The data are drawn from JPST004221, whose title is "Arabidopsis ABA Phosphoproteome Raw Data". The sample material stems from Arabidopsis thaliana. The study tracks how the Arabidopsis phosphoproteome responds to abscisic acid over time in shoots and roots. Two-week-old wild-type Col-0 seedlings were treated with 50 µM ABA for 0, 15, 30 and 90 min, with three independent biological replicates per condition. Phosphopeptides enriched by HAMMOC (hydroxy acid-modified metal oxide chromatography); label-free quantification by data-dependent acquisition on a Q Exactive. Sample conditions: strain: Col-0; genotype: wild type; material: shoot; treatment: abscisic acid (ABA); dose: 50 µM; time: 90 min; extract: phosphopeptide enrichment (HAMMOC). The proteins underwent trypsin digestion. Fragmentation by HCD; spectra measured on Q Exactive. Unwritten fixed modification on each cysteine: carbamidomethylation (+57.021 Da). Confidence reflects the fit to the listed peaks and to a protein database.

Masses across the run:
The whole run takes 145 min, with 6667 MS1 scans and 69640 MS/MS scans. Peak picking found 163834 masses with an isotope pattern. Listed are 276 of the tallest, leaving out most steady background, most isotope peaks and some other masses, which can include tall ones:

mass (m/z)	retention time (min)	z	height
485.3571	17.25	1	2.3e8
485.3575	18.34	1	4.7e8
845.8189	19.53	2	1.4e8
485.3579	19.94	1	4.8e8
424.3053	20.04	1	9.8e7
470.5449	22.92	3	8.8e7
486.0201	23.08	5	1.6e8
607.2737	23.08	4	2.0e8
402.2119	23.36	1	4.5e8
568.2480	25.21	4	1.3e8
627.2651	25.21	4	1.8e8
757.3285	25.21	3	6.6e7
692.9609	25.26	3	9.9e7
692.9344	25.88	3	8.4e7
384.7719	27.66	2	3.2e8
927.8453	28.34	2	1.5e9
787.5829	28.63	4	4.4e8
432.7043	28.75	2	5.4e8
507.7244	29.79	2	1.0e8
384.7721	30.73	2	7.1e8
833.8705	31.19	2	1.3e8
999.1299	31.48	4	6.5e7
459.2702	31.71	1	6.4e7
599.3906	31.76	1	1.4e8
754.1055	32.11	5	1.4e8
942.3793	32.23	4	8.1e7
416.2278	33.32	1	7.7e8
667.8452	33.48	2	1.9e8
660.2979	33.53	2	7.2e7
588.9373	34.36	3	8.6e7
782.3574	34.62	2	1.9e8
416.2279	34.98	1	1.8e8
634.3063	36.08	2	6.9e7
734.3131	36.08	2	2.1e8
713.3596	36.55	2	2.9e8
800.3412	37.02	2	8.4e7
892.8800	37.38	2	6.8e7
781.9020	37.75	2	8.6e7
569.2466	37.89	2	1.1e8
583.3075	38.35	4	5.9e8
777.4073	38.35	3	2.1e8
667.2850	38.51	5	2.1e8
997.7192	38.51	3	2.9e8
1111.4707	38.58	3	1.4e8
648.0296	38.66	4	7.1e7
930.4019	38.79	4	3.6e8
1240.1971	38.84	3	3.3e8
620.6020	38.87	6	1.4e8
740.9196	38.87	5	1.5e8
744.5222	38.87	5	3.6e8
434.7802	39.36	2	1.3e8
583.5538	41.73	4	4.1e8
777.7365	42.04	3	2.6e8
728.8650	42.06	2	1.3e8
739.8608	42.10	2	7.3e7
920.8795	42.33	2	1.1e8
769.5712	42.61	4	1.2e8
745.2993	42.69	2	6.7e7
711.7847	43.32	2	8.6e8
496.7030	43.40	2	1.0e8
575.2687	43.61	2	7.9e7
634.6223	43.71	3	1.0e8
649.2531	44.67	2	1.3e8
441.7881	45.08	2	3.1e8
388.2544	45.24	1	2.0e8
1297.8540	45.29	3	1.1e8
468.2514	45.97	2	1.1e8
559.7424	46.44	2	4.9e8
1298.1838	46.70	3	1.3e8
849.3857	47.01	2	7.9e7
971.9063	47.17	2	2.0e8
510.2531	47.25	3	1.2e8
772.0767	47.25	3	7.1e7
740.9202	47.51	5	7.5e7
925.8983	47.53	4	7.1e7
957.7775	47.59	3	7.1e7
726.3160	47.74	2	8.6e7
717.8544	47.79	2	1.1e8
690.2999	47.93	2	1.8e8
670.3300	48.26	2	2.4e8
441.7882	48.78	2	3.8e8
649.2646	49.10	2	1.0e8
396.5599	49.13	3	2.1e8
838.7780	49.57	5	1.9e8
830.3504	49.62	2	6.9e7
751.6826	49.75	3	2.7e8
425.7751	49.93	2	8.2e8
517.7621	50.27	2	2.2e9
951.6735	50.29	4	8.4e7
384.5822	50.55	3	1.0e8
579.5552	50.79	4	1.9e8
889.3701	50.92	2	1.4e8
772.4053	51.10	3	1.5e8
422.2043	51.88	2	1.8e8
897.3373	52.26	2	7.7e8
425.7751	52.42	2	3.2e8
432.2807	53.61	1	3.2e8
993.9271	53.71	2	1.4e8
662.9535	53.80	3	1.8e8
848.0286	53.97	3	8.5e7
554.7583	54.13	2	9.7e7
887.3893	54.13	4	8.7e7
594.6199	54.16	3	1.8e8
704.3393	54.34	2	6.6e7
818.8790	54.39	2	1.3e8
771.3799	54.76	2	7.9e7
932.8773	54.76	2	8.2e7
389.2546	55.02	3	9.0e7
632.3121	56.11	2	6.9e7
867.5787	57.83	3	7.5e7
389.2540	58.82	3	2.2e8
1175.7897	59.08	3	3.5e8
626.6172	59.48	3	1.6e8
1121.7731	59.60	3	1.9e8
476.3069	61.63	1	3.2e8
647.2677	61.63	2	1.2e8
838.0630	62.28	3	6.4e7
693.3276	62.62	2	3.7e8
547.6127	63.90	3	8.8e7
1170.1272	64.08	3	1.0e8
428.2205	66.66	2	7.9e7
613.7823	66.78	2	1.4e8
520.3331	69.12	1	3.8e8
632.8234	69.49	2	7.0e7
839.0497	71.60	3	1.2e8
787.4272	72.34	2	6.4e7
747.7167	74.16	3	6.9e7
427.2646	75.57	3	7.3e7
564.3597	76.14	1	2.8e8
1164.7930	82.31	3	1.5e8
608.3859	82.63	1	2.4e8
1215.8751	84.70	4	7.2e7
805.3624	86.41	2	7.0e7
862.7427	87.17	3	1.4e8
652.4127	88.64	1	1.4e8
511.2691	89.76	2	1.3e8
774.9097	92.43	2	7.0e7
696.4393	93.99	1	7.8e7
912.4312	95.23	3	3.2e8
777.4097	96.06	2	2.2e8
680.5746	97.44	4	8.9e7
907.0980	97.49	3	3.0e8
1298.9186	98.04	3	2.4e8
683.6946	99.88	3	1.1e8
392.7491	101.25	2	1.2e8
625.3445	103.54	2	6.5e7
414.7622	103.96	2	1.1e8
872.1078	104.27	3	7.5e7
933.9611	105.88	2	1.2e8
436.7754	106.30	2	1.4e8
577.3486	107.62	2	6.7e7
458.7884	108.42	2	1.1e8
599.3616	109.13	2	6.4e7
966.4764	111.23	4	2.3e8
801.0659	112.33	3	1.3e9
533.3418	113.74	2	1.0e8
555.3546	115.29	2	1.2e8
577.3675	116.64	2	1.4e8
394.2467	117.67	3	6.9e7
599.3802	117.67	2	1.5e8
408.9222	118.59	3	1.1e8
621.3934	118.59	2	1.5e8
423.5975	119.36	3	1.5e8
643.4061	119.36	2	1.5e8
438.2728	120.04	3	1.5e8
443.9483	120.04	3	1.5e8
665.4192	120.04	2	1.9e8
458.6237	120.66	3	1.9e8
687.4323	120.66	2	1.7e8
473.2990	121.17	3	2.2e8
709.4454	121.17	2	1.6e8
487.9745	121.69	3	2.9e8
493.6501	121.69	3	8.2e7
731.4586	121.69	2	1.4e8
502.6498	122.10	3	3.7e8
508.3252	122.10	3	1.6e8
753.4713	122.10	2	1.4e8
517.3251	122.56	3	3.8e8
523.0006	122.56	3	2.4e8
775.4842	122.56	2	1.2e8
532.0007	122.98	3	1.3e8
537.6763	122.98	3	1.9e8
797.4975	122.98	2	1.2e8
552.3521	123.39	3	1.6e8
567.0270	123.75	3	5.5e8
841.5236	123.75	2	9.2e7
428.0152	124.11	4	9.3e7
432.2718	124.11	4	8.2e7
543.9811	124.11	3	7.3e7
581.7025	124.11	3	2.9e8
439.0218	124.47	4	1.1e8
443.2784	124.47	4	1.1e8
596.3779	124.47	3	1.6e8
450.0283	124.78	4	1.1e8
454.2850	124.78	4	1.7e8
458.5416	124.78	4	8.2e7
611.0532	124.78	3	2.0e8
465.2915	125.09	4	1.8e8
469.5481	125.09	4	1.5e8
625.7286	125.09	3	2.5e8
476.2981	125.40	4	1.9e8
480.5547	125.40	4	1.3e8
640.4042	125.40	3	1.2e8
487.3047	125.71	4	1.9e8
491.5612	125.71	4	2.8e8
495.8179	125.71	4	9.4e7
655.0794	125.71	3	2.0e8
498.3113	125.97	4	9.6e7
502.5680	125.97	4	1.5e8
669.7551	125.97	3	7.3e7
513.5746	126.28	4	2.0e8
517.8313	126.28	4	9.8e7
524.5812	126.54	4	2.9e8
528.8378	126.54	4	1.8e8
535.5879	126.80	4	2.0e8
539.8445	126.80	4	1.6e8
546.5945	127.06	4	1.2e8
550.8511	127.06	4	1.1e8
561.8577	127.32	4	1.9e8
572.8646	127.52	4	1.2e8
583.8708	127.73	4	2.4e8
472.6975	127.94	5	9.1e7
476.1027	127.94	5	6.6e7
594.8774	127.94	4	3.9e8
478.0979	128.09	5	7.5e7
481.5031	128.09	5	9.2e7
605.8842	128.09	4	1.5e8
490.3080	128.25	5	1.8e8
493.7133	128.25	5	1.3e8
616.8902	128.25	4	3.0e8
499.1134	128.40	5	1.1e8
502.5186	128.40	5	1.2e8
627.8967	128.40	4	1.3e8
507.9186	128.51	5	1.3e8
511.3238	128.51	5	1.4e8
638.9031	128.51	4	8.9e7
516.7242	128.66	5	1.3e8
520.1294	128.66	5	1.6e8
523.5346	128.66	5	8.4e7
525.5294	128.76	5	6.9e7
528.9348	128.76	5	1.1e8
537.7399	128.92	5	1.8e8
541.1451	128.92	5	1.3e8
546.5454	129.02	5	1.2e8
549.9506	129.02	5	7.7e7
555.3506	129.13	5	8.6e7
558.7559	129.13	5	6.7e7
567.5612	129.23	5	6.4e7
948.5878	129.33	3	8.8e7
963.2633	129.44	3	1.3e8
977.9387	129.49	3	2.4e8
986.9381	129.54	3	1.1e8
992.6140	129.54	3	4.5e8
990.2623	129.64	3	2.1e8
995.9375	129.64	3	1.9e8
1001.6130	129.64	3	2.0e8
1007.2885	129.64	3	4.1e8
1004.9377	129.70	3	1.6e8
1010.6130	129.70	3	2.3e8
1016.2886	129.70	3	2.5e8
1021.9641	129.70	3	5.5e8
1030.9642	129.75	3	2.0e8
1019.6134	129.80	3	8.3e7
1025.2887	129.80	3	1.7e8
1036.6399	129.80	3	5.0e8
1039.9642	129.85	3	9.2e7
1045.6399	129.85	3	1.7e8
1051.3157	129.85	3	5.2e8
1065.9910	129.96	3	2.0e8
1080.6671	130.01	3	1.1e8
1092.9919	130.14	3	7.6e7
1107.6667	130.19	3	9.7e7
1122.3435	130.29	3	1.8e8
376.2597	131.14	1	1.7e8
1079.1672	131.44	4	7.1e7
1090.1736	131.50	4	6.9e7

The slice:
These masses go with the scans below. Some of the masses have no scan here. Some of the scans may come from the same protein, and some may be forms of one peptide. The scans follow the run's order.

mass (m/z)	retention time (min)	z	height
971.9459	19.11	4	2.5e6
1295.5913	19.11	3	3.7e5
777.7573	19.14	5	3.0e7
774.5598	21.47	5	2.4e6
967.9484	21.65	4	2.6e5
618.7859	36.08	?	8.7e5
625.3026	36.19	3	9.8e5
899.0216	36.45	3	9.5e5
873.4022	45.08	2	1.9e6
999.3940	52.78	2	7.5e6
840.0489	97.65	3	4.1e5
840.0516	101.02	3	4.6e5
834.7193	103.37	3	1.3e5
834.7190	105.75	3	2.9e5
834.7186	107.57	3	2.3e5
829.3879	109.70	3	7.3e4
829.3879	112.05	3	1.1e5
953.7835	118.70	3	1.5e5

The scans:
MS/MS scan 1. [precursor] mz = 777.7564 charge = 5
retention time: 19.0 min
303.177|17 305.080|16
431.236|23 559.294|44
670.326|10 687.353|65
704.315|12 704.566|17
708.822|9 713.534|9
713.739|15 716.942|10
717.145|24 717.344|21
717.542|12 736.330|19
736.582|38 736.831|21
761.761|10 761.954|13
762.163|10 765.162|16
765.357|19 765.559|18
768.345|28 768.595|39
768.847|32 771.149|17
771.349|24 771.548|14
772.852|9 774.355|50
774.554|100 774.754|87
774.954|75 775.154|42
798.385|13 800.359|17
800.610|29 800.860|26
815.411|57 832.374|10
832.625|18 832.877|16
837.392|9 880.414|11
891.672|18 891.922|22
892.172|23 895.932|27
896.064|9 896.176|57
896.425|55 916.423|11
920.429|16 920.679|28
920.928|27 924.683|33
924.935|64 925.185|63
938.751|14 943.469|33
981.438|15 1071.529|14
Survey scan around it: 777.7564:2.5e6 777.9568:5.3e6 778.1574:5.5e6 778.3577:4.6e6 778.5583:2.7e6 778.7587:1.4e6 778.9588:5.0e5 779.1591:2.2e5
Fragment annotation:
mz,ion
303.177,y(2) +QR
431.236,y(3) +Q
559.294,y(4) +Q
687.353,y(5) +Q
815.411,y(6) +Q
943.469,y(7) +Q
1071.529,y(8) +Q
716.942,y(28)⁵⁺
305.080,b(2) +(ac)-M(ox)D
896.064,b(21)³⁺
938.751,b(22)³⁺ +Q
981.438,b(23)³⁺ +Q
670.326,y(5)-NH3
798.385,y(6)-NH3
774.355,prec-NH3⁵⁺
717.145,y(28)⁵⁺ isotope
717.344,y(28)⁵⁺ 2nd isotope
717.542,y(28)⁵⁺ 3rd isotope
774.554,prec-NH3⁵⁺ isotope
774.754,prec-NH3⁵⁺ 2nd isotope
774.954,prec-NH3⁵⁺ 3rd isotope
Peptide call: (ac)-M(ox)DPNESHHHHQQQQLHHLHQQQQQQQQQQR - 90%

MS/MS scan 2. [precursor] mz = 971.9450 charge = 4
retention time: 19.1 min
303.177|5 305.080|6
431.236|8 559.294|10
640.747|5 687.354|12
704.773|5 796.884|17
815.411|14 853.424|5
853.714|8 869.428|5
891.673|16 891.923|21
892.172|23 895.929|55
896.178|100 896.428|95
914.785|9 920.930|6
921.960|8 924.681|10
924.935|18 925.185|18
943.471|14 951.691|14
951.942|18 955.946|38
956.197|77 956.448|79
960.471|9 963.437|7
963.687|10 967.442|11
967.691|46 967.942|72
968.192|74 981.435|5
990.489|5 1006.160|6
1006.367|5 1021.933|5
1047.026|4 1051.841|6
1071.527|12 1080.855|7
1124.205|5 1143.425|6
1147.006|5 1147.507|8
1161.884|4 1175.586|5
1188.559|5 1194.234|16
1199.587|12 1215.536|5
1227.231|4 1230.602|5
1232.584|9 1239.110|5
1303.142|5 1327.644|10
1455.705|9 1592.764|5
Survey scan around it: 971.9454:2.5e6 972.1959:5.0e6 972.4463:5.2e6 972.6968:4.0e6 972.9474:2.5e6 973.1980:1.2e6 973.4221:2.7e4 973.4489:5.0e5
The same neutral mass as scan 1, in a different charge state and at about the same time. The peaks in common include that scan's b(23)³⁺, y(2), y(3), y(4), y(5), y(6), y(7) and y(8).
Fragment annotation:
mz,ion
303.177,y(2) +QR
431.236,y(3) +Q
559.294,y(4) +Q
687.354,y(5) +Q
815.411,y(6) +Q
943.471,y(7) +Q
1071.527,y(8) +Q
1199.587,y(9) +Q
1327.644,y(10) +Q
1455.705,y(11) +Q
1592.764,y(12) +H
796.884,y(12)²⁺
853.424,y(13)²⁺ +L
921.960,y(14)²⁺ +H
990.489,y(15)²⁺ +H
1047.026,y(16)²⁺ +L
1239.110,y(19)²⁺ +QQQ
1303.142,y(20)²⁺ +Q
914.785,y(21)³⁺ +H
960.471,y(22)³⁺ +H
1006.160,y(23)³⁺ +H
1051.841,y(24)³⁺ +H
1080.855,y(25)³⁺ +S
1161.884,y(27)³⁺ +NE
1194.234,y(28)³⁺ +P
895.929,y(28)⁴⁺
1232.584,y(29)³⁺ +D
924.681,y(29)⁴⁺
305.080,b(2) +(ac)-M(ox)D
1006.367,b(8)
1143.425,b(9) +H
640.747,b(10)²⁺ +H
704.773,b(11)²⁺ +Q
1021.933,b(16)²⁺
1147.006,b(18)²⁺ +HL
1215.536,b(19)²⁺ +H
981.435,b(23)³⁺
1230.602,y(19)-NH3²⁺
955.946,prec-CH4SO⁴⁺
967.442,prec-H2O⁴⁺
967.691,prec-NH3⁴⁺
896.178,y(28)⁴⁺ isotope
896.428,y(28)⁴⁺ 2nd isotope
924.935,y(29)⁴⁺ isotope
925.185,y(29)⁴⁺ 2nd isotope
956.197,prec-CH4SO⁴⁺ isotope
956.448,prec-CH4SO⁴⁺ 2nd isotope
967.942,prec-NH3⁴⁺ isotope
968.192,prec-NH3⁴⁺ 2nd isotope
1147.507,b(18)²⁺ isotope
Peptide call: (ac)-M(ox)DPNESHHHHQQQQLHHLHQQQQQQQQQQR - 99%

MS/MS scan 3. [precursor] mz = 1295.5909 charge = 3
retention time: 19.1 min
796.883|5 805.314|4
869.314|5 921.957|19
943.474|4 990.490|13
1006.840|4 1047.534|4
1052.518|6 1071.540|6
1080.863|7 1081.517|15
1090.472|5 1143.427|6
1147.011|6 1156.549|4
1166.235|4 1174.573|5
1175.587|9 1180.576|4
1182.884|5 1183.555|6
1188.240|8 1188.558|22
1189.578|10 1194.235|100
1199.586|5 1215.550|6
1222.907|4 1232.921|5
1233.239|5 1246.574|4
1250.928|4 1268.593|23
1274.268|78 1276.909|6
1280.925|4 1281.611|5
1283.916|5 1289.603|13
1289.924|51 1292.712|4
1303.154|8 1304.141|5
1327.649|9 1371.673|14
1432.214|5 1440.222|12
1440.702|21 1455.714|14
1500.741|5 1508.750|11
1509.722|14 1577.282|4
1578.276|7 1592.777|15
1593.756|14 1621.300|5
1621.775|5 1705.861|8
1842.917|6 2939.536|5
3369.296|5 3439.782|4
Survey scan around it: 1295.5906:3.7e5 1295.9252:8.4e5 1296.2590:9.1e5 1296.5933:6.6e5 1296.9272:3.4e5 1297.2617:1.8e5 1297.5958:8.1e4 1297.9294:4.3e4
Same neutral mass as scan 2, at another charge and at about the same time. Recurring here: that scan's y(10), y(11), y(12), y(12)²⁺, y(14)²⁺, y(15)²⁺, y(20)²⁺ and y(28)³⁺.
Fragment annotation:
mz,ion
943.474,y(7)
1071.540,y(8) +Q
1199.586,y(9) +Q
1327.649,y(10) +Q
1455.714,y(11) +Q
1592.777,y(12) +H
796.883,y(12)²⁺
1705.861,y(13) +L
1842.917,y(14) +H
921.957,y(14)²⁺
990.490,y(15)²⁺ +H
1303.154,y(20)²⁺
1371.673,y(21)²⁺ +H
1440.222,y(22)²⁺ +H
1508.750,y(23)²⁺ +H
1577.282,y(24)²⁺ +H
1194.235,y(28)³⁺
869.314,b(7)
1143.427,b(9) +HH
1090.472,b(17)²⁺
1147.011,b(18)²⁺ +L
1215.550,b(19)²⁺ +H
805.314,b(7)-CH4SO
1274.268,prec-CH4SO³⁺
1289.603,prec-H2O³⁺
1289.924,prec-NH3³⁺
Peptide call: (ac)-M(ox)DPNESHHHHQQQQLHHLHQQQQQQQQQQR - 90%

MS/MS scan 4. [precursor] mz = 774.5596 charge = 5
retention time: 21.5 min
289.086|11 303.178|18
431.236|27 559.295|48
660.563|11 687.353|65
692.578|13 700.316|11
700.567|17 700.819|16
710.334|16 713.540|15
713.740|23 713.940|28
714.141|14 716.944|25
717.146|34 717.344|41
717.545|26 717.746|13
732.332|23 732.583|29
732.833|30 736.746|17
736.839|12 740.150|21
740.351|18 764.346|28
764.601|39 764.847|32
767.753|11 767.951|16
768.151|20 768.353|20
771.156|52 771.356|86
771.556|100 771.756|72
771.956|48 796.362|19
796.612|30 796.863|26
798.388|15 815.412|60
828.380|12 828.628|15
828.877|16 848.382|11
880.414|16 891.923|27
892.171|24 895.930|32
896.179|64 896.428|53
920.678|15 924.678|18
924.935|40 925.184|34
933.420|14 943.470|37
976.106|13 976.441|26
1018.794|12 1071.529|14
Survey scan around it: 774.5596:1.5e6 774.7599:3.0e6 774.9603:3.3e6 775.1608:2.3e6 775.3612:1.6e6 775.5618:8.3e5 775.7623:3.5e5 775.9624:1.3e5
Compared with scan 1, this peptide measures about 15.98 Da lighter. Shared peaks include scan 1's y(2), y(3), y(4), y(5), y(6), y(7), y(8) and y(28)⁵⁺. Moved by the same mass, divided by the ion's charge: scan 1's b(22)³⁺ to 933.420, b(23)³⁺ to 976.106.
Fragment annotation:
mz,ion
303.178,y(2) +QR
431.236,y(3) +Q
559.295,y(4) +Q
687.353,y(5) +Q
815.412,y(6) +Q
943.470,y(7) +Q
1071.529,y(8) +Q
716.944,y(28)⁵⁺
289.086,b(2) +(ac)-MD
933.420,b(22)³⁺
976.106,b(23)³⁺ +Q
1018.794,b(24)³⁺ +Q
798.388,y(6)-NH3
771.156,prec-NH3⁵⁺
717.146,y(28)⁵⁺ isotope
717.344,y(28)⁵⁺ 2nd isotope
717.545,y(28)⁵⁺ 3rd isotope
771.356,prec-NH3⁵⁺ isotope
771.556,prec-NH3⁵⁺ 2nd isotope
771.756,prec-NH3⁵⁺ 3rd isotope
976.441,b(23)³⁺ isotope
Peptide call: (ac)-MDPNESHHHHQQQQLHHLHQQQQQQQQQQR - 90%

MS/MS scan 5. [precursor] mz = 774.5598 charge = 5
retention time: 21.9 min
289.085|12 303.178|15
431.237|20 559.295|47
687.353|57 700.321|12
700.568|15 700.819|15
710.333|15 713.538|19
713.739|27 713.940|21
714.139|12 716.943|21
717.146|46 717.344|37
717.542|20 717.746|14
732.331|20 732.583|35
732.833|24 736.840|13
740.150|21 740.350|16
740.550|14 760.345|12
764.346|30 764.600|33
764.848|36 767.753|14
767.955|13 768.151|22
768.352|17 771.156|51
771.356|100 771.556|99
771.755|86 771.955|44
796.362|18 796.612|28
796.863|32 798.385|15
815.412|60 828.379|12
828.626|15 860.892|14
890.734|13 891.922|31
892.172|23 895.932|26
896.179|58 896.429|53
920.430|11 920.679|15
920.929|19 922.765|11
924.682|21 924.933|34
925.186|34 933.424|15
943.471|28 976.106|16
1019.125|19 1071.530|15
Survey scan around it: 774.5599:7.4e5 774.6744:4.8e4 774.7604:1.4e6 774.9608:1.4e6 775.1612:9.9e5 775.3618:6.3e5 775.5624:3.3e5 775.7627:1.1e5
The same precursor as scan 4 and at about the same time. Recurring here: that scan's y(2), y(3), y(4), y(5), y(6), y(7), y(8) and y(28)⁵⁺.
Fragment annotation:
mz,ion
303.178,y(2) +QR
431.237,y(3) +Q
559.295,y(4) +Q
687.353,y(5) +Q
815.412,y(6) +Q
943.471,y(7) +Q
1071.530,y(8) +Q
716.943,y(28)⁵⁺
289.085,b(2) +(ac)-MD
890.734,b(21)³⁺
933.424,b(22)³⁺ +Q
976.106,b(23)³⁺ +Q
798.385,y(6)-NH3
771.156,prec-NH3⁵⁺
717.146,y(28)⁵⁺ isotope
717.344,y(28)⁵⁺ 2nd isotope
717.542,y(28)⁵⁺ 3rd isotope
771.356,prec-NH3⁵⁺ isotope
771.556,prec-NH3⁵⁺ 2nd isotope
771.755,prec-NH3⁵⁺ 3rd isotope
Peptide call: (ac)-MDPNESHHHHQQQQLHHLHQQQQQQQQQQR - 90%

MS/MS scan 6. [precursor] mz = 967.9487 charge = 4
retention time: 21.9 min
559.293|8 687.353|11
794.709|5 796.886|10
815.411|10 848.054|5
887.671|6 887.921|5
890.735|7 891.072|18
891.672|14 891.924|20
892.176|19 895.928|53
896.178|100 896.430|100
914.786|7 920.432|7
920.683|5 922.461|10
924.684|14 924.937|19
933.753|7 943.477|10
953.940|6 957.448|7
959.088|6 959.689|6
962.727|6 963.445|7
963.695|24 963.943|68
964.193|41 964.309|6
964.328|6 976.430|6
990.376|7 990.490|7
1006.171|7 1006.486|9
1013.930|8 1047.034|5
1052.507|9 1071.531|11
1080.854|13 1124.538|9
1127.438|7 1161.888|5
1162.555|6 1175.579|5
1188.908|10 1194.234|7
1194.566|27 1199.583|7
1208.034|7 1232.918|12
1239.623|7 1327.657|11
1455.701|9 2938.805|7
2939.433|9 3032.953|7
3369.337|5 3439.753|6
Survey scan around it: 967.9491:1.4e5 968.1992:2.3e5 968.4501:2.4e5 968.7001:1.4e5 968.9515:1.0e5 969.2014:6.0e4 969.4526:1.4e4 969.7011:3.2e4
The same neutral mass as scan 5, in a different charge state and at about the same time. Recurring here: scan 5's b(21)³⁺, y(4), y(5), y(6), y(7) and y(8).
Fragment annotation:
mz,ion
559.293,y(4)
687.353,y(5) +Q
815.411,y(6) +Q
943.477,y(7) +Q
1071.531,y(8) +Q
1199.583,y(9) +Q
1327.657,y(10) +Q
1455.701,y(11) +Q
796.886,y(12)²⁺ +H
990.490,y(15)²⁺ +HHL
1047.034,y(16)²⁺ +L
914.786,y(21)³⁺
1006.171,y(23)³⁺ +HH
1080.854,y(25)³⁺ +SH
1161.888,y(27)³⁺ +NE
1194.234,y(28)³⁺ +P
895.928,y(28)⁴⁺
924.684,y(29)⁴⁺ +D
990.376,b(8)
1127.438,b(9) +H
1013.930,b(16)²⁺
848.054,b(20)³⁺
890.735,b(21)³⁺ +Q
963.445,prec-H2O⁴⁺
963.695,prec-NH3⁴⁺
891.072,b(21)³⁺ isotope
896.178,y(28)⁴⁺ isotope
896.430,y(28)⁴⁺ 2nd isotope
924.937,y(29)⁴⁺ isotope
963.943,prec-NH3⁴⁺ isotope
964.193,prec-NH3⁴⁺ 2nd isotope
1194.566,y(28)³⁺ isotope
Peptide call: (ac)-MDPNESHHHHQQQQLHHLHQQQQQQQQQQR - 99%

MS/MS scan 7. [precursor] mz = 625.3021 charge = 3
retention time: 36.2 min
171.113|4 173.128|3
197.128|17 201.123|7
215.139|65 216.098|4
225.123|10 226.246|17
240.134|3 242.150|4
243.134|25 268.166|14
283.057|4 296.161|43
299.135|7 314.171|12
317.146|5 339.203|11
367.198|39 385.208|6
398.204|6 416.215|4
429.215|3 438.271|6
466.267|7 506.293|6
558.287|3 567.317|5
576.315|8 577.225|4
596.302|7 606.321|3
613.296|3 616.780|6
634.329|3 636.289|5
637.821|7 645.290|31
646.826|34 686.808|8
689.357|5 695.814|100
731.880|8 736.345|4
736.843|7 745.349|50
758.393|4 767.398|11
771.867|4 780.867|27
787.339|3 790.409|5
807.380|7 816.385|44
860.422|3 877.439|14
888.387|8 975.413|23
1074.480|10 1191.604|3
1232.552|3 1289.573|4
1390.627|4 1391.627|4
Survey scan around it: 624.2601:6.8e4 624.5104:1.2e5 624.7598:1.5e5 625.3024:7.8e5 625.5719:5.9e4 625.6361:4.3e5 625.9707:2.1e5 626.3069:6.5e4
Fragment annotation:
mz,ion
506.293,y(5)
787.339,y(7) +NS(ph)
888.387,y(8) +T
975.413,y(9) +S
1074.480,y(10) +V
1232.552,y(12) +GT
616.780,y(12)²⁺
1289.573,y(13) +G
645.290,y(13)²⁺
1390.627,y(14) +T
695.814,y(14)²⁺
745.349,y(15)²⁺ +V
780.867,y(16)²⁺ +A
816.385,y(17)²⁺ +A
243.134,b(2) +EL
314.171,b(3) +A
385.208,b(4) +A
689.357,y(7)-H3PO4
790.409,y(8)-H3PO4
877.439,y(9)-H3PO4
1191.604,y(13)-H3PO4
596.302,y(13)-H3PO4²⁺
636.289,y(13)-H2O²⁺
646.826,y(14)-H3PO4²⁺
686.808,y(14)-H2O²⁺
736.345,y(15)-H2O²⁺
731.880,y(16)-H3PO4²⁺
771.867,y(16)-H2O²⁺
767.398,y(17)-H3PO4²⁺
807.380,y(17)-H2O²⁺
225.123,b(2)-H2O
296.161,b(3)-H2O
367.198,b(4)-H2O
466.267,b(5)-H2O
567.317,b(6)-H2O
215.139,a(2)
171.113,internal AV
173.128,internal VT-CO
201.123,internal VT
216.098,internal TN
242.150,internal AAV
317.146,internal TGGT
1391.627,y(14) isotope
Peptide call: ELAAVTGGTVSTNS(ph)GSSKK - 85%; ELAAVTGGTVSTNSGSS(ph)KK - 5%; ELAAVTGGTVSTNSGS(ph)SKK - 5%

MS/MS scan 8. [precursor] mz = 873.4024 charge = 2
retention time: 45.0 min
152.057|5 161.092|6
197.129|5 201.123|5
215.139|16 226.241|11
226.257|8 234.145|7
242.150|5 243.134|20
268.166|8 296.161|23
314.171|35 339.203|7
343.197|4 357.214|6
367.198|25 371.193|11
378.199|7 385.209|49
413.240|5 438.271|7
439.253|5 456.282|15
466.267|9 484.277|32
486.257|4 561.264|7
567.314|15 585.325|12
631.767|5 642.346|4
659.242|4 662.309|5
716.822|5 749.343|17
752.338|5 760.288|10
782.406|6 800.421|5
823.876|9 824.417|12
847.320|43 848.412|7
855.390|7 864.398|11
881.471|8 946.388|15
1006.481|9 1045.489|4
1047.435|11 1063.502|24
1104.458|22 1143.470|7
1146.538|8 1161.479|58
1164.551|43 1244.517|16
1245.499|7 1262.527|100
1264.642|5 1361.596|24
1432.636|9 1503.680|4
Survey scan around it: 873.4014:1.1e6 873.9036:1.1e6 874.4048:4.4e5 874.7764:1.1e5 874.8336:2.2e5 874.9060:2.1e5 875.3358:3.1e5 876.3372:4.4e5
Against scan 7, the neutral mass is about 128.09 Da lighter. Recurring here: that scan's b(2), b(3) and b(4). Shifted by that mass: that scan's y(5) to 378.199 (y(4) here), y(7) to 659.242 (y(6) here), y(8) to 760.288 (y(7) here), y(9) to 847.320 (y(8) here), y(10) to 946.388 (y(9) here).
Fragment annotation:
mz,ion
234.145,y(2) +SK
378.199,y(4) +GS
659.242,y(6) +NS(ph)
760.288,y(7) +T
847.320,y(8) +S
946.388,y(9) +V
1047.435,y(10) +T
1104.458,y(11) +G
1161.479,y(12) +G
1262.527,y(13) +T
631.767,y(13)²⁺
1361.596,y(14) +V
1432.636,y(15) +A
716.822,y(15)²⁺
1503.680,y(16) +A
752.338,y(16)²⁺
243.134,b(2) +EL
314.171,b(3) +A
385.209,b(4) +A
484.277,b(5) +V
585.325,b(6) +T
642.346,b(7) +G
800.421,b(9) +GT
561.264,y(6)-H3PO4
662.309,y(7)-H3PO4
749.343,y(8)-H3PO4
848.412,y(9)-H3PO4
1006.481,y(11)-H3PO4
1063.502,y(12)-H3PO4
1143.470,y(12)-H2O
1164.551,y(13)-H3PO4
1244.517,y(13)-H2O
1245.499,y(13)-NH3
296.161,b(3)-H2O
367.198,b(4)-H2O
466.267,b(5)-H2O
567.314,b(6)-H2O
782.406,b(9)-H2O
881.471,b(10)-H2O
215.139,a(2)
357.214,a(4)
456.282,a(5)
824.417,prec-H3PO4²⁺
864.398,prec-H2O²⁺
201.123,internal VT
242.150,internal AAV
343.197,internal AAVT
Peptide call: ELAAVTGGTVSTNS(ph)GSSK - 80%; ELAAVTGGTVSTNSGS(ph)SK - 15%

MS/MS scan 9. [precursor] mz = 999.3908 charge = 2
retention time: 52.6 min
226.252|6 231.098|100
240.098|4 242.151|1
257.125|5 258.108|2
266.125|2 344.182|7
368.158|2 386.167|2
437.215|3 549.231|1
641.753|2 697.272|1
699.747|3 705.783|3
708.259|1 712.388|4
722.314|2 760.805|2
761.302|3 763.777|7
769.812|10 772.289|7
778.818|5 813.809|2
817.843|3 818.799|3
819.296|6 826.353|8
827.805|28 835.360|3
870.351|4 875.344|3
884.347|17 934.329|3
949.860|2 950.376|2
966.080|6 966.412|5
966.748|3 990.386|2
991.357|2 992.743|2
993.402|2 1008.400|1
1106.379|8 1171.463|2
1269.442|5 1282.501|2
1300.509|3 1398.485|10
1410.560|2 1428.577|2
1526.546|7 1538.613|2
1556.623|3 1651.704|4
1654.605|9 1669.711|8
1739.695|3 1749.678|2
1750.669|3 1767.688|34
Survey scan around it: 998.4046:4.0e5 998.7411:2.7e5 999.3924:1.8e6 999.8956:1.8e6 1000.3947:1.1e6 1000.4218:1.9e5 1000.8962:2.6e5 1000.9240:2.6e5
Fragment annotation:
mz,ion
231.098,y(2) +PD
344.182,y(3) +I
437.215,b(4)
934.329,b(8)
991.357,b(9) +G
1106.379,b(10) +D
1269.442,b(11) +Y
1398.485,b(12) +E
699.747,b(12)²⁺
1526.546,b(13) +Q
763.777,b(13)²⁺
1654.605,b(14) +Q
827.805,b(14)²⁺
1767.688,b(15) +I
884.347,b(15)²⁺
722.314,b(7)-H3PO4
1008.400,b(10)-H3PO4
1171.463,b(11)-H3PO4
1300.509,b(12)-H3PO4
1428.577,b(13)-H3PO4
1556.623,b(14)-H3PO4
778.818,b(14)-H3PO4²⁺
818.799,b(14)-H2O²⁺
819.296,b(14)-NH3²⁺
1669.711,b(15)-H3PO4
1749.678,b(15)-H2O
1750.669,b(15)-NH3
835.360,b(15)-H3PO4²⁺
875.344,b(15)-H2O²⁺
1739.695,a(15)
990.386,prec-H2O²⁺
240.098,internal EQ-H2O
242.151,internal QI
257.125,internal QQ
258.108,internal EQ
368.158,internal EQQ-H2O
386.167,internal EQQ
549.231,internal YEQQ
Peptide call: IGHESS(ph)ENGDYEQQIPD - 50%; IGHES(ph)SENGDYEQQIPD - 45%

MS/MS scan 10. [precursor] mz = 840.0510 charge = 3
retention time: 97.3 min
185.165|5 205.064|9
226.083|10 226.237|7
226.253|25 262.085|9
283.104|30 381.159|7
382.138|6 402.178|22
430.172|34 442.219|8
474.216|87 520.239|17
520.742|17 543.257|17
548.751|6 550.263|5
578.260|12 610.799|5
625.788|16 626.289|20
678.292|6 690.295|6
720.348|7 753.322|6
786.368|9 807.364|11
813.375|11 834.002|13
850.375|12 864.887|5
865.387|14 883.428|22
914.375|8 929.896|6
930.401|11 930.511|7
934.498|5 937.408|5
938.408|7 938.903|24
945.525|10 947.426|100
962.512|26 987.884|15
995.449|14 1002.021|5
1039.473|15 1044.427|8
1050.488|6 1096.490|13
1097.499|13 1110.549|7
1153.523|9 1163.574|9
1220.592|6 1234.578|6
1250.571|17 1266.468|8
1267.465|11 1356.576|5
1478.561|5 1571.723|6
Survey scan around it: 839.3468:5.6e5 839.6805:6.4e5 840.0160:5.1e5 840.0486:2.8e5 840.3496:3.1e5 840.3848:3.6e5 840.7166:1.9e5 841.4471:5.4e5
Fragment annotation:
mz,ion
753.322,y(7)
850.375,y(8) +P
947.426,y(9) +P
474.216,y(9)²⁺
678.292,y(13)²⁺
382.138,b(3) +LTS(ph)
578.260,b(5) +PV
937.408,b(9)
1050.488,b(10) +L
1163.574,b(11) +L
1220.592,b(12) +G
1571.723,b(15) +M(ox)GF
883.428,y(9)-CH4SO
930.401,y(9)-NH3
442.219,y(9)-CH4SO²⁺
550.263,a(5)
262.085,internal GM(ox)G
Peptide call: LTS(ph)PVSSGQLLGM(ox)GFPPGM(ox)ESTGR - 75%; LT(ph)SPVSSGQLLGM(ox)GFPPGM(ox)ESTGR - 10%

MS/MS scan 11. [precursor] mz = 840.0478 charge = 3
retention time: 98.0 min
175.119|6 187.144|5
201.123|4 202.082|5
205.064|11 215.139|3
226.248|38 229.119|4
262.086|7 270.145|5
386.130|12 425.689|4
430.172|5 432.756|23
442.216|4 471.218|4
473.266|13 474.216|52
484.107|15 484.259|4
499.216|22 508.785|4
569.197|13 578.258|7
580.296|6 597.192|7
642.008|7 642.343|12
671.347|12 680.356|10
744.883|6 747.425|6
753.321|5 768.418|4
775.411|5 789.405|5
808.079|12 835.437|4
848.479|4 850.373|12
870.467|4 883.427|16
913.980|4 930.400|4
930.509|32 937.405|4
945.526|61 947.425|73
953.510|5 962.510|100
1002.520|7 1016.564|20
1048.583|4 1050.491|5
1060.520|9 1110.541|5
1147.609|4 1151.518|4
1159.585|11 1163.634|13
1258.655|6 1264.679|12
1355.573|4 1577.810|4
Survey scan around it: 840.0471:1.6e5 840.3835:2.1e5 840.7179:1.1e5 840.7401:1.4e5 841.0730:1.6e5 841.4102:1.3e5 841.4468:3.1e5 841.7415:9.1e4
Fragment annotation:
mz,ion
175.119,y(1) +R
753.321,y(7)
850.373,y(8) +P
425.689,y(8)²⁺
947.425,y(9) +P
474.216,y(9)²⁺
1151.518,y(11) +GF
1355.573,y(13) +GM(ox)
215.139,b(2) +LT
578.258,b(5) +S(ph)PV
937.405,b(9)
1050.491,b(10) +L
883.427,y(9)-CH4SO
930.400,y(9)-NH3
442.216,y(9)-CH4SO²⁺
187.144,a(2)
262.086,internal GM(ox)G
Peptide call: LTS(ph)PVSSGQLLGM(ox)GFPPGM(ox)ESTGR - 85%

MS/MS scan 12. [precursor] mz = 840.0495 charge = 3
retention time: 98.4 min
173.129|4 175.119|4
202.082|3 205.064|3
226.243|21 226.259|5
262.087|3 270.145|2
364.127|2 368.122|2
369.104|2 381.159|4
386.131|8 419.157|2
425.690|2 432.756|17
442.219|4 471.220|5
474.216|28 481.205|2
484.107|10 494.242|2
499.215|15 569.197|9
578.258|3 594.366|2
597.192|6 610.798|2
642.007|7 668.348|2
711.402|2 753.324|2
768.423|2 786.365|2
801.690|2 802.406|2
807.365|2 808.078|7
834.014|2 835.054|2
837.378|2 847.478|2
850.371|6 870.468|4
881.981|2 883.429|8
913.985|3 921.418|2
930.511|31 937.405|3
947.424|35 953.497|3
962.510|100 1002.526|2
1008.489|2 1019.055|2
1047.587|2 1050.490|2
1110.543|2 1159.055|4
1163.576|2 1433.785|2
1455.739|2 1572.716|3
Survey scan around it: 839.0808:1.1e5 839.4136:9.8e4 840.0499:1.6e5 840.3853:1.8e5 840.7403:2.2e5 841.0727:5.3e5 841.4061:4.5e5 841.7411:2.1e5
Same precursor as scan 11 and at about the same time. The peaks in common include that scan's b(9), b(10), y(1), y(7), y(8), y(8)²⁺, y(9) and y(9)²⁺.
Fragment annotation:
mz,ion
175.119,y(1) +R
753.324,y(7)
850.371,y(8) +P
425.690,y(8)²⁺
947.424,y(9) +P
474.216,y(9)²⁺
578.258,b(5)
937.405,b(9)
1050.490,b(10) +L
1163.576,b(11) +L
883.429,y(9)-CH4SO
442.219,y(9)-CH4SO²⁺
364.127,b(3)-H2O
262.087,internal GM(ox)G
Peptide call: LTS(ph)PVSSGQLLGM(ox)GFPPGM(ox)ESTGR - 80%; LT(ph)SPVSSGQLLGM(ox)GFPPGM(ox)ESTGR - 10%

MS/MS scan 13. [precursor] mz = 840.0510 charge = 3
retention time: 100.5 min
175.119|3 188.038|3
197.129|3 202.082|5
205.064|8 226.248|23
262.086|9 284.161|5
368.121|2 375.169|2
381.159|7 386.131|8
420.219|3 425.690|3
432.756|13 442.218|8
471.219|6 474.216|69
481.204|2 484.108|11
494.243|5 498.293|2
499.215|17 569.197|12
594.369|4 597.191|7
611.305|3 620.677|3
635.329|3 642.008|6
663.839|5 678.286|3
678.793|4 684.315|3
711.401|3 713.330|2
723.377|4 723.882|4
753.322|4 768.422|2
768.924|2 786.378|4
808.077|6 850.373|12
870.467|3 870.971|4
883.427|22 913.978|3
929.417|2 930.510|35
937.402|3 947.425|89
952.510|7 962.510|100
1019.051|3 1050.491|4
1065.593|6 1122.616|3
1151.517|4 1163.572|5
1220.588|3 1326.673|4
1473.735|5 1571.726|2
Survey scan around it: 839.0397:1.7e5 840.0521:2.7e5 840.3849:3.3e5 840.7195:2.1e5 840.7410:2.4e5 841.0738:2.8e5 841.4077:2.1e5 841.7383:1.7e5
The same precursor as scan 11, but 2 min later. A modification may sit on another residue here, which would move the fragments between the two sites. The peaks in common include scan 11's b(10), y(1), y(7), y(8), y(8)²⁺, y(9), y(9)²⁺ and y(11).
Fragment annotation:
mz,ion
175.119,y(1) +R
420.219,y(4) +STG
753.322,y(7) +GM(ox)E
850.373,y(8) +P
425.690,y(8)²⁺
947.425,y(9) +P
474.216,y(9)²⁺
1151.517,y(11) +GF
678.286,y(13)²⁺ +GM(ox)
498.293,b(5)
937.402,b(9)
1050.491,b(10) +L
1163.572,b(11) +L
1220.588,b(12) +G
1571.726,b(15) +M(ox)GF
786.378,y(8)-CH4SO
883.427,y(9)-CH4SO
929.417,y(9)-H2O
442.218,y(9)-CH4SO²⁺
197.129,b(2)-H2O
284.161,b(3)-H2O
952.510,b(10)-H3PO4
1065.593,b(11)-H3PO4
1122.616,b(12)-H3PO4
1326.673,b(14)-H3PO4
1473.735,b(15)-H3PO4
262.086,internal GM(ox)G
375.169,internal LGM(ox)G
Peptide call: LTSPVSS(ph)GQLLGM(ox)GFPPGM(ox)ESTGR - 65%; LTS(ph)PVSSGQLLGM(ox)GFPPGM(ox)ESTGR - 25%; LT(ph)SPVSSGQLLGM(ox)GFPPGM(ox)ESTGR - 5%

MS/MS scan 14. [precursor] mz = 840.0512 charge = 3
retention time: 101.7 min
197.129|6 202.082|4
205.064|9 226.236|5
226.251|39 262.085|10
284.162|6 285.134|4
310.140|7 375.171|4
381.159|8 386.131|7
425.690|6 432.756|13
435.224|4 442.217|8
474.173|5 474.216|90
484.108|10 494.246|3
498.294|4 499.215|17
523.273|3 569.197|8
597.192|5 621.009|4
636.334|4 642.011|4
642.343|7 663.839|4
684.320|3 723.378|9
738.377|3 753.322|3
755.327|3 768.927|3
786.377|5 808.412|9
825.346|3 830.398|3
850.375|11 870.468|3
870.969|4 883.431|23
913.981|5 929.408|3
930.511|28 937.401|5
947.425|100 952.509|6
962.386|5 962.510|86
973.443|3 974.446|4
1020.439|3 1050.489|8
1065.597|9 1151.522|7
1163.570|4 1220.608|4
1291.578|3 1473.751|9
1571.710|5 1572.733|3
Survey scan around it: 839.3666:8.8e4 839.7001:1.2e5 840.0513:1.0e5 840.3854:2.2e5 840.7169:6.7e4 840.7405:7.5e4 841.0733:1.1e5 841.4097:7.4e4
The same precursor as scan 11, but 4 min later. A modification may sit on another residue here, which would move the fragments between the two sites. Shared peaks include that scan's b(9), b(10), y(7), y(8), y(8)²⁺, y(9), y(9)²⁺ and y(11).
Fragment annotation:
mz,ion
753.322,y(7)
850.375,y(8) +P
425.690,y(8)²⁺
947.425,y(9) +P
474.216,y(9)²⁺
1151.522,y(11) +GF
498.294,b(5)
937.401,b(9)
1050.489,b(10) +L
1163.570,b(11) +L
1220.608,b(12) +G
1571.710,b(15) +M(ox)GF
786.377,y(8)-CH4SO
883.431,y(9)-CH4SO
929.408,y(9)-H2O
442.217,y(9)-CH4SO²⁺
1291.578,y(13)-CH4SO
197.129,b(2)-H2O
284.162,b(3)-H2O
952.509,b(10)-H3PO4
1065.597,b(11)-H3PO4
1473.751,b(15)-H3PO4
205.064,internal GM(ox)
262.085,internal GM(ox)G
375.171,internal LGM(ox)G
Peptide call: LTSPVSS(ph)GQLLGM(ox)GFPPGM(ox)ESTGR - 60%; LTS(ph)PVSSGQLLGM(ox)GFPPGM(ox)ESTGR - 20%; LT(ph)SPVSSGQLLGM(ox)GFPPGM(ox)ESTGR - 5%

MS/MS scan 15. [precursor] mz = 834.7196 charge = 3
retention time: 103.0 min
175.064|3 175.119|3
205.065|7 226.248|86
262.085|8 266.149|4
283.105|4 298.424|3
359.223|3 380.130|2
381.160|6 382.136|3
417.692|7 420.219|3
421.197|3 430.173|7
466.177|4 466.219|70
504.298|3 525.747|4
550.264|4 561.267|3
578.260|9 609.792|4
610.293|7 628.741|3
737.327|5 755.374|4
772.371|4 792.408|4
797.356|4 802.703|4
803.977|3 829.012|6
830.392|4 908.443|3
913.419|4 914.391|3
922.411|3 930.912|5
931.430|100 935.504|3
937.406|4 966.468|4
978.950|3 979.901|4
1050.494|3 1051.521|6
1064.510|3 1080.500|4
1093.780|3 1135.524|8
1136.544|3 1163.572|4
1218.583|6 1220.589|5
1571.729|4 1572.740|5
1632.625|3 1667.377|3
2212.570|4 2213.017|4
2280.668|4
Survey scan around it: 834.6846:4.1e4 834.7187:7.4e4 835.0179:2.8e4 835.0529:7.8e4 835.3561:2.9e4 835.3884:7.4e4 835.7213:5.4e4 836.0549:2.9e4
Against scan 11, the neutral mass is about 15.98 Da lighter. Recurring here: scan 11's b(5), b(9), b(10) and y(1). Moved by the same mass, divided by the ion's charge: that scan's y(7) to 737.327, y(8)²⁺ to 417.692, y(9) to 931.430, y(9)²⁺ to 466.219, y(11) to 1135.524.
Fragment annotation:
mz,ion
175.119,y(1) +R
420.219,y(4) +STG
737.327,y(7) +GME
417.692,y(8)²⁺ +P
931.430,y(9) +P
466.219,y(9)²⁺
1135.524,y(11) +GF
382.136,b(3) +LTS(ph)
578.260,b(5) +PV
937.406,b(9)
1050.494,b(10) +L
1163.572,b(11) +L
1220.589,b(12) +G
1571.729,b(15) +M(ox)GF
913.419,y(9)-H2O
914.391,y(9)-NH3
550.264,a(5)
205.065,internal GM(ox)
262.085,internal GM(ox)G
1572.740,b(15) isotope
Peptide call: LTS(ph)PVSSGQLLGM(ox)GFPPGMESTGR - 80%; LT(ph)SPVSSGQLLGM(ox)GFPPGMESTGR - 15%

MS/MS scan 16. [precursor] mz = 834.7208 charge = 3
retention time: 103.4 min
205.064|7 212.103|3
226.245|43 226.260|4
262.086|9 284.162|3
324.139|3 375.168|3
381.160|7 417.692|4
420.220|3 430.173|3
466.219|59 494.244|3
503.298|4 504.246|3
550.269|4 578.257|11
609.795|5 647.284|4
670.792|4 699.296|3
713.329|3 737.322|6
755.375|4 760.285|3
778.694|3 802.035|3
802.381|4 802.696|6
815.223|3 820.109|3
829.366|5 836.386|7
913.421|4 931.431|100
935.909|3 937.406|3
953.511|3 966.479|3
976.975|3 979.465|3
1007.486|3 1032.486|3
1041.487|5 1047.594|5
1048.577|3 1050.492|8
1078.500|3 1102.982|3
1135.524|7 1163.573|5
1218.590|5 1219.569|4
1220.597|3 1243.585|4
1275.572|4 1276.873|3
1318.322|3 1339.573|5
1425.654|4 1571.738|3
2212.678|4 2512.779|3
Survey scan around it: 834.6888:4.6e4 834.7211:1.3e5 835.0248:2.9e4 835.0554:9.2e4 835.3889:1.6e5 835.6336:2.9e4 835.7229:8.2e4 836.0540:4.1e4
Against scan 11, the neutral mass is about 15.98 Da lighter. Recurring here: that scan's b(5), b(9) and b(10). Shifted by that mass, divided by the ion's charge: scan 11's y(8)²⁺ to 417.692, y(9) to 931.431, y(9)²⁺ to 466.219, y(11) to 1135.524, y(13) to 1339.573.
Fragment annotation:
mz,ion
420.220,y(4)
737.322,y(7) +GME
417.692,y(8)²⁺ +P
931.431,y(9) +P
466.219,y(9)²⁺
1078.500,y(10) +F
1135.524,y(11) +G
1339.573,y(13) +GM(ox)
578.257,b(5)
937.406,b(9)
1050.492,b(10) +L
1163.573,b(11) +L
1220.597,b(12) +G
1571.738,b(15) +M(ox)GF
913.421,y(9)-H2O
1275.572,y(13)-CH4SO
284.162,b(3)-H3PO4
647.284,b(6)-H2O
1032.486,b(10)-H2O
205.064,internal GM(ox)
262.086,internal GM(ox)G
375.168,internal LGM(ox)G
Peptide call: LTS(ph)PVSSGQLLGM(ox)GFPPGMESTGR - 85%; LT(ph)SPVSSGQLLGM(ox)GFPPGMESTGR - 15%

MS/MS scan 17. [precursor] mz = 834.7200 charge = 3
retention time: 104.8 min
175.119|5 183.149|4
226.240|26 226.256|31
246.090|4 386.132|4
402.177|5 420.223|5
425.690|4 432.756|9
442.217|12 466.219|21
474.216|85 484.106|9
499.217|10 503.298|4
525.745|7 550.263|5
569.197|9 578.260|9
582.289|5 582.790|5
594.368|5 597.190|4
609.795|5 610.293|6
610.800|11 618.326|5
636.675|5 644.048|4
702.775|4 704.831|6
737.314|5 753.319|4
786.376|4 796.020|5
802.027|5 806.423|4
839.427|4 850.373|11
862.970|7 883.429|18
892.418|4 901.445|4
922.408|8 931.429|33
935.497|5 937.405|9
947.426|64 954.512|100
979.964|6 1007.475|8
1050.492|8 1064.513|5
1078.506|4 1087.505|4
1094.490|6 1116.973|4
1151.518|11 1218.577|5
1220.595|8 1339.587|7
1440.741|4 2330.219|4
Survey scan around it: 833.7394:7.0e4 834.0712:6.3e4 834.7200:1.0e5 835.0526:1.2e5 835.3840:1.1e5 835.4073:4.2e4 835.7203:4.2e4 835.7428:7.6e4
The same precursor as scan 16. A modification may sit on another residue here, which would move the fragments between the two sites. The peaks in common include that scan's b(5), b(9), b(10), b(12), y(4) and y(13).
Fragment annotation:
mz,ion
175.119,y(1) +R
420.223,y(4) +STG
753.319,y(7) +GM(ox)E
850.373,y(8) +P
425.690,y(8)²⁺
947.426,y(9) +P
474.216,y(9)²⁺
1094.490,y(10) +F
1151.518,y(11) +G
1339.587,y(13) +GM
578.260,b(5)
937.405,b(9)
1050.492,b(10) +L
1220.595,b(12) +LG
786.376,y(8)-CH4SO
883.429,y(9)-CH4SO
442.217,y(9)-CH4SO²⁺
839.427,b(9)-H3PO4
550.263,a(5)
246.090,internal GMG
Peptide call: LTS(ph)PVSSGQLLGMGFPPGM(ox)ESTGR - 80%; LT(ph)SPVSSGQLLGMGFPPGM(ox)ESTGR - 15%

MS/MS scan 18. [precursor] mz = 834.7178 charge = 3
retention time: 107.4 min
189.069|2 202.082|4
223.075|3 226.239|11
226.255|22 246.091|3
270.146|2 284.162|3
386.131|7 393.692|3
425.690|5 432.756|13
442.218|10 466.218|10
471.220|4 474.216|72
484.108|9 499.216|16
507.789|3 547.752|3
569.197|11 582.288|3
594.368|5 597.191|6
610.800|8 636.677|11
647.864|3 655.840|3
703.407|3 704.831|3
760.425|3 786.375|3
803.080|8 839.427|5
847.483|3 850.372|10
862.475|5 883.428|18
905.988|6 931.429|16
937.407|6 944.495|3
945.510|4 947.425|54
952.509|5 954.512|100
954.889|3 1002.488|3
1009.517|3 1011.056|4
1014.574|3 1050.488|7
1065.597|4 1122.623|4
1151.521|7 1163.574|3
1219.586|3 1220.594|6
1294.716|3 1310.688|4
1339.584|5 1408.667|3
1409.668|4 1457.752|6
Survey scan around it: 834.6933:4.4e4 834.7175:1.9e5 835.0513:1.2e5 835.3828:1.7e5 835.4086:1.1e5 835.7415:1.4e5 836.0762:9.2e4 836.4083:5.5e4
The same precursor as scan 16, but 4 min later. A modification may sit on another residue here, which would move the fragments between the two sites. Recurring here: that scan's b(9), b(10), b(11), b(12) and y(13).
Fragment annotation:
mz,ion
850.372,y(8)
425.690,y(8)²⁺
947.425,y(9) +P
474.216,y(9)²⁺
547.752,y(10)²⁺ +F
1151.521,y(11) +G
1339.584,y(13) +GM
937.407,b(9)
1050.488,b(10) +L
1163.574,b(11) +L
1220.594,b(12) +G
1408.667,b(14) +MG
786.375,y(8)-CH4SO
393.692,y(8)-CH4SO²⁺
883.428,y(9)-CH4SO
442.218,y(9)-CH4SO²⁺
284.162,b(3)-H3PO4
839.427,b(9)-H3PO4
952.509,b(10)-H3PO4
1065.597,b(11)-H3PO4
1122.623,b(12)-H3PO4
1310.688,b(14)-H3PO4
1457.752,b(15)-H3PO4
246.091,internal GMG
1409.668,b(14) isotope
Peptide call: LTS(ph)PVSSGQLLGMGFPPGM(ox)ESTGR - 60%; LTSPVSS(ph)GQLLGMGFPPGM(ox)ESTGR - 15%; LT(ph)SPVSSGQLLGMGFPPGM(ox)ESTGR - 10%

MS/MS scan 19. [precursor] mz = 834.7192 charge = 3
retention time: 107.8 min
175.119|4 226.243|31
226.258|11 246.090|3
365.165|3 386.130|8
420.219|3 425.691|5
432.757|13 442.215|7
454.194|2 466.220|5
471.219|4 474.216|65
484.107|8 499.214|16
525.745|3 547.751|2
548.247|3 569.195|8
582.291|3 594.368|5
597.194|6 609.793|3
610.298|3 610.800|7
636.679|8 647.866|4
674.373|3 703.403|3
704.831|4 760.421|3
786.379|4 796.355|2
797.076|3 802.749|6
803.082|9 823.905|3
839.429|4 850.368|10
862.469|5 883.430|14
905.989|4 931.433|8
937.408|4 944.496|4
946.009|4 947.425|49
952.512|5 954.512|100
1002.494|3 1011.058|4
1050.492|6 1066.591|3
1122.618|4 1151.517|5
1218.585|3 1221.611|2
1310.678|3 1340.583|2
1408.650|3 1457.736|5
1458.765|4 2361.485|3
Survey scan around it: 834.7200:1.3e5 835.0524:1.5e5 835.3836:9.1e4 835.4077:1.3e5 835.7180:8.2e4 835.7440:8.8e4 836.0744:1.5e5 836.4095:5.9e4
The same precursor as scan 16, but 4 min later. A modification may sit on another residue here, which would move the fragments between the two sites. Shared peaks include that scan's b(9), b(10) and y(4).
Fragment annotation:
mz,ion
175.119,y(1) +R
420.219,y(4) +STG
850.368,y(8)
425.691,y(8)²⁺
947.425,y(9) +P
474.216,y(9)²⁺
547.751,y(10)²⁺ +F
1151.517,y(11) +G
937.408,b(9)
1050.492,b(10) +L
1408.650,b(14)
786.379,y(8)-CH4SO
883.430,y(9)-CH4SO
442.215,y(9)-CH4SO²⁺
839.429,b(9)-H3PO4
952.512,b(10)-H3PO4
1122.618,b(12)-H3PO4
1310.678,b(14)-H3PO4
1457.736,b(15)-H3PO4
246.090,internal GMG
548.247,y(10)²⁺ isotope
Peptide call: LTS(ph)PVSSGQLLGMGFPPGM(ox)ESTGR - 55%; LTSPVS(ph)SGQLLGMGFPPGM(ox)ESTGR - 15%; LT(ph)SPVSSGQLLGMGFPPGM(ox)ESTGR - 10%; LTSPVSS(ph)GQLLGMGFPPGM(ox)ESTGR - 10%

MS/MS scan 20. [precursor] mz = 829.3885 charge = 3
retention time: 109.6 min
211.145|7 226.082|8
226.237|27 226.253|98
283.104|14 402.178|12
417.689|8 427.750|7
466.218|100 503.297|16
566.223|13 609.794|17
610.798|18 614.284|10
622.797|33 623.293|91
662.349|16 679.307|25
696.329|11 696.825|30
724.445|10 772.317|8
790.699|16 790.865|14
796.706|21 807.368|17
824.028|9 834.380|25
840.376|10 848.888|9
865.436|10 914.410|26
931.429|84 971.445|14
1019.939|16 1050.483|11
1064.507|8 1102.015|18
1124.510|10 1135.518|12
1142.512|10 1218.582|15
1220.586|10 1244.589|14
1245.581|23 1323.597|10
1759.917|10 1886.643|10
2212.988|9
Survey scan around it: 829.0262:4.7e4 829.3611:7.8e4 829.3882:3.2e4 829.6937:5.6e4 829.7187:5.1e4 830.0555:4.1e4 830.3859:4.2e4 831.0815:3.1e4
Against scan 16, the neutral mass is about 16.00 Da lighter. The peaks in common include scan 16's b(10), b(12), y(8)²⁺, y(9), y(9)²⁺ and y(11). Shifted by that mass: scan 16's y(13) to 1323.597.
Fragment annotation:
mz,ion
834.380,y(8)
417.689,y(8)²⁺
931.429,y(9) +P
466.218,y(9)²⁺
1135.518,y(11) +GF
1323.597,y(13) +GM
1050.483,b(10)
1220.586,b(12) +LG
914.410,y(9)-NH3
Peptide call: LTS(ph)PVSSGQLLGMGFPPGMESTGR - 60%; LTSPVS(ph)SGQLLGMGFPPGMESTGR - 10%; LTSPVSS(ph)GQLLGMGFPPGMESTGR - 10%; LT(ph)SPVSSGQLLGMGFPPGMESTGR - 10%

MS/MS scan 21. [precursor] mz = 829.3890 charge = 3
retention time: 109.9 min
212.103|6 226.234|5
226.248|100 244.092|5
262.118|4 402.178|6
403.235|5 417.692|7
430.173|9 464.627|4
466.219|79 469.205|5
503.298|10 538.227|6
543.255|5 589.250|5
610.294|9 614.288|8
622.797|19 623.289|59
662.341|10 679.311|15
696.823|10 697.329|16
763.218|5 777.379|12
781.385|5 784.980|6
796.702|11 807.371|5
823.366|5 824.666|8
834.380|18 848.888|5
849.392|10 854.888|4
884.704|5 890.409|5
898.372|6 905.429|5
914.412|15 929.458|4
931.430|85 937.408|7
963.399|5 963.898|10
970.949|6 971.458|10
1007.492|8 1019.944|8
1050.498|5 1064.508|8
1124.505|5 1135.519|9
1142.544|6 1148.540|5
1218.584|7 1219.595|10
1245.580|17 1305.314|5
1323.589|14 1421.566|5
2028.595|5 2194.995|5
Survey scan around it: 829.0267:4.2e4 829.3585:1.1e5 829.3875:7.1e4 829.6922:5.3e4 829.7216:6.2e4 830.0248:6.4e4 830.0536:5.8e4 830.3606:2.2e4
Compared with scan 16, the neutral mass is about 16.00 Da lighter. Recurring here: scan 16's b(9), b(10), y(8)²⁺, y(9), y(9)²⁺ and y(11). Moved by the same mass: that scan's y(13) to 1323.589.
Fragment annotation:
mz,ion
834.380,y(8)
417.692,y(8)²⁺
931.430,y(9) +P
466.219,y(9)²⁺
1135.519,y(11) +GF
1323.589,y(13) +GM
937.408,b(9)
1050.498,b(10) +L
914.412,y(9)-NH3
Peptide call: LTS(ph)PVSSGQLLGMGFPPGMESTGR - 55%; LTSPVS(ph)SGQLLGMGFPPGMESTGR - 10%; LT(ph)SPVSSGQLLGMGFPPGMESTGR - 10%; LTSPVSS(ph)GQLLGMGFPPGMESTGR - 10%

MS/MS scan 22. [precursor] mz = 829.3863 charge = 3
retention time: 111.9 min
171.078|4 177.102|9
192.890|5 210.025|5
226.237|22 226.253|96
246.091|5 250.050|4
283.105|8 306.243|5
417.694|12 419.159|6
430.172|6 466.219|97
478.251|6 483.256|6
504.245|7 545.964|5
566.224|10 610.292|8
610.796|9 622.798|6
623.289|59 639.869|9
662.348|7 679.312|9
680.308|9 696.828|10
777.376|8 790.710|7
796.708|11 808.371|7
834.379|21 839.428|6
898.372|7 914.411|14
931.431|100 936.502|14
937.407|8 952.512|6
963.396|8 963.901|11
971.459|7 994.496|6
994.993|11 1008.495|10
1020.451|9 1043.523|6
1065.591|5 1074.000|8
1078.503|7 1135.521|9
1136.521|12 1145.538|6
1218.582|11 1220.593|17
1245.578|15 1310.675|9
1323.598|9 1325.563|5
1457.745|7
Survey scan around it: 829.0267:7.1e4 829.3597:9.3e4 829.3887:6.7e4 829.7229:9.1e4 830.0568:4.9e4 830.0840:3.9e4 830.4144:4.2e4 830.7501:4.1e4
Compared with scan 16, this peptide measures about 16.00 Da lighter. Recurring here: scan 16's b(9), b(12), y(8)²⁺, y(9), y(9)²⁺, y(10) and y(11). Shifted by that mass: scan 16's y(13) to 1323.598.
Fragment annotation:
mz,ion
680.308,y(6)
834.379,y(8) +PG
417.694,y(8)²⁺
931.431,y(9) +P
466.219,y(9)²⁺
1078.503,y(10) +F
1135.521,y(11) +G
1323.598,y(13) +GM
1136.521,y(22)²⁺
937.407,b(9)
1220.593,b(12) +LLG
914.411,y(9)-NH3
839.428,b(9)-H3PO4
952.512,b(10)-H3PO4
1065.591,b(11)-H3PO4
1310.675,b(14)-H3PO4
1457.745,b(15)-H3PO4
246.091,internal GMG
Peptide call: LTS(ph)PVSSGQLLGMGFPPGMESTGR - 55%; LTSPVS(ph)SGQLLGMGFPPGMESTGR - 15%; LTSPVSS(ph)GQLLGMGFPPGMESTGR - 10%; LT(ph)SPVSSGQLLGMGFPPGMESTGR - 5%

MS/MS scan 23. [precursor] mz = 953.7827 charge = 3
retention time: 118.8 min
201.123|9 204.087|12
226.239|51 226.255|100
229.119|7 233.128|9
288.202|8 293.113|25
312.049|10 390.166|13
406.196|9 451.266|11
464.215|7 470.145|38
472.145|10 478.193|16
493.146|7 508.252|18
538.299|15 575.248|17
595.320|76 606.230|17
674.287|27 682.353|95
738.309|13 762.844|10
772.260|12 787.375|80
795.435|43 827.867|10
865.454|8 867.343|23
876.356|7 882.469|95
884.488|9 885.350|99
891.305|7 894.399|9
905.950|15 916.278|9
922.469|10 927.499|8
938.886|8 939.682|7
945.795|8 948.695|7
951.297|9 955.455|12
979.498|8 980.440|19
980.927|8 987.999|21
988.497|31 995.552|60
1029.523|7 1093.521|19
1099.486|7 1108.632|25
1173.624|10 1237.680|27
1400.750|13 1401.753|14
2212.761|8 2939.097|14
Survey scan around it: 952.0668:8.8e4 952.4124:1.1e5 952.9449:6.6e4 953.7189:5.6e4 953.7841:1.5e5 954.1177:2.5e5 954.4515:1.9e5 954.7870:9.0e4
Fragment annotation:
mz,ion
288.202,y(2) +IR
451.266,y(3) +Y
538.299,y(4) +S
595.320,y(5) +G
682.353,y(6) +S
795.435,y(7) +L
882.469,y(8) +S
995.552,y(9) +L
1108.632,y(10) +I
1237.680,y(11) +E
1400.750,y(12) +Y
987.999,y(17)²⁺
772.260,b(8)
885.350,b(9) +L
674.287,b(8)-H3PO4
787.375,b(9)-H3PO4
867.343,b(9)-H2O
201.123,internal LS
293.113,internal YE
390.166,internal PYE
406.196,internal YEI
478.193,internal YEGQ
493.146,internal PS(ph)GGN
575.248,internal PYEGQ
606.230,internal PS(ph)GGNL
738.309,internal PYEGQY
988.497,y(17)²⁺ isotope
1401.753,y(12) isotope
Peptide call: (pyro)-QPAPS(ph)GGNLPYEGQYEILSLSGSYIR - 99%

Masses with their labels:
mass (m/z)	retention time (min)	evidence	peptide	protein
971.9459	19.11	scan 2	(ac)-M(ox)DPNESHHHHQQQQLHHLHQQQQQQQQQQR	AHL14
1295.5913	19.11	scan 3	(ac)-M(ox)DPNESHHHHQQQQLHHLHQQQQQQQQQQR	AHL14
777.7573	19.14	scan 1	(ac)-M(ox)DPNESHHHHQQQQLHHLHQQQQQQQQQQR	AHL14
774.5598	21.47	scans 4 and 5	(ac)-MDPNESHHHHQQQQLHHLHQQQQQQQQQQR	AHL14
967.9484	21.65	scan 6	(ac)-MDPNESHHHHQQQQLHHLHQQQQQQQQQQR	AHL14
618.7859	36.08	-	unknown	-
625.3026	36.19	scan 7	ELAAVTGGTVSTNS(ph)GSSKK (site uncertain)	AHL14
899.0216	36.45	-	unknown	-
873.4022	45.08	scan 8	ELAAVTGGTVSTNS(ph)GSSK (site uncertain)	AHL14
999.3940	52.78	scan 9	IGHESS(ph)ENGDYEQQIPD (site uncertain)	AHL14
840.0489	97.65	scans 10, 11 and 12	LTS(ph)PVSSGQLLGM(ox)GFPPGM(ox)ESTGR	AHL14
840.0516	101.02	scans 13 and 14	LTSPVSS(ph)GQLLGM(ox)GFPPGM(ox)ESTGR (site uncertain)	AHL14
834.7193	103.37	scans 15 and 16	LTS(ph)PVSSGQLLGM(ox)GFPPGMESTGR (site uncertain)	AHL14
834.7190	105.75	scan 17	LTS(ph)PVSSGQLLGMGFPPGM(ox)ESTGR (site uncertain)	AHL14
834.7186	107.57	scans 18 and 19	LTS(ph)PVSSGQLLGMGFPPGM(ox)ESTGR (site uncertain)	AHL14
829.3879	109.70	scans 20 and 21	LTS(ph)PVSSGQLLGMGFPPGMESTGR (site uncertain)	AHL14
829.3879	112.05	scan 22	LTS(ph)PVSSGQLLGMGFPPGMESTGR (site uncertain)	AHL14
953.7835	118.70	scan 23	(pyro)-QPAPS(ph)GGNLPYEGQYEILSLSGSYIR	AHL14

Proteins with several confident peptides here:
- Scans 1, 2, 3, 4, 5, 6, 7, 8, 9, 10, 11, 12, 13, 14, 15, 16, 17, 18, 19, 20, 21, 22 and 23: 6 peptides of AT-hook motif nuclear-localized protein 14 (AHL14, A1L4X7). These scans cover residues 1-30, 140-158, 215-240, 307-330 and 395-411 of its 411 residues.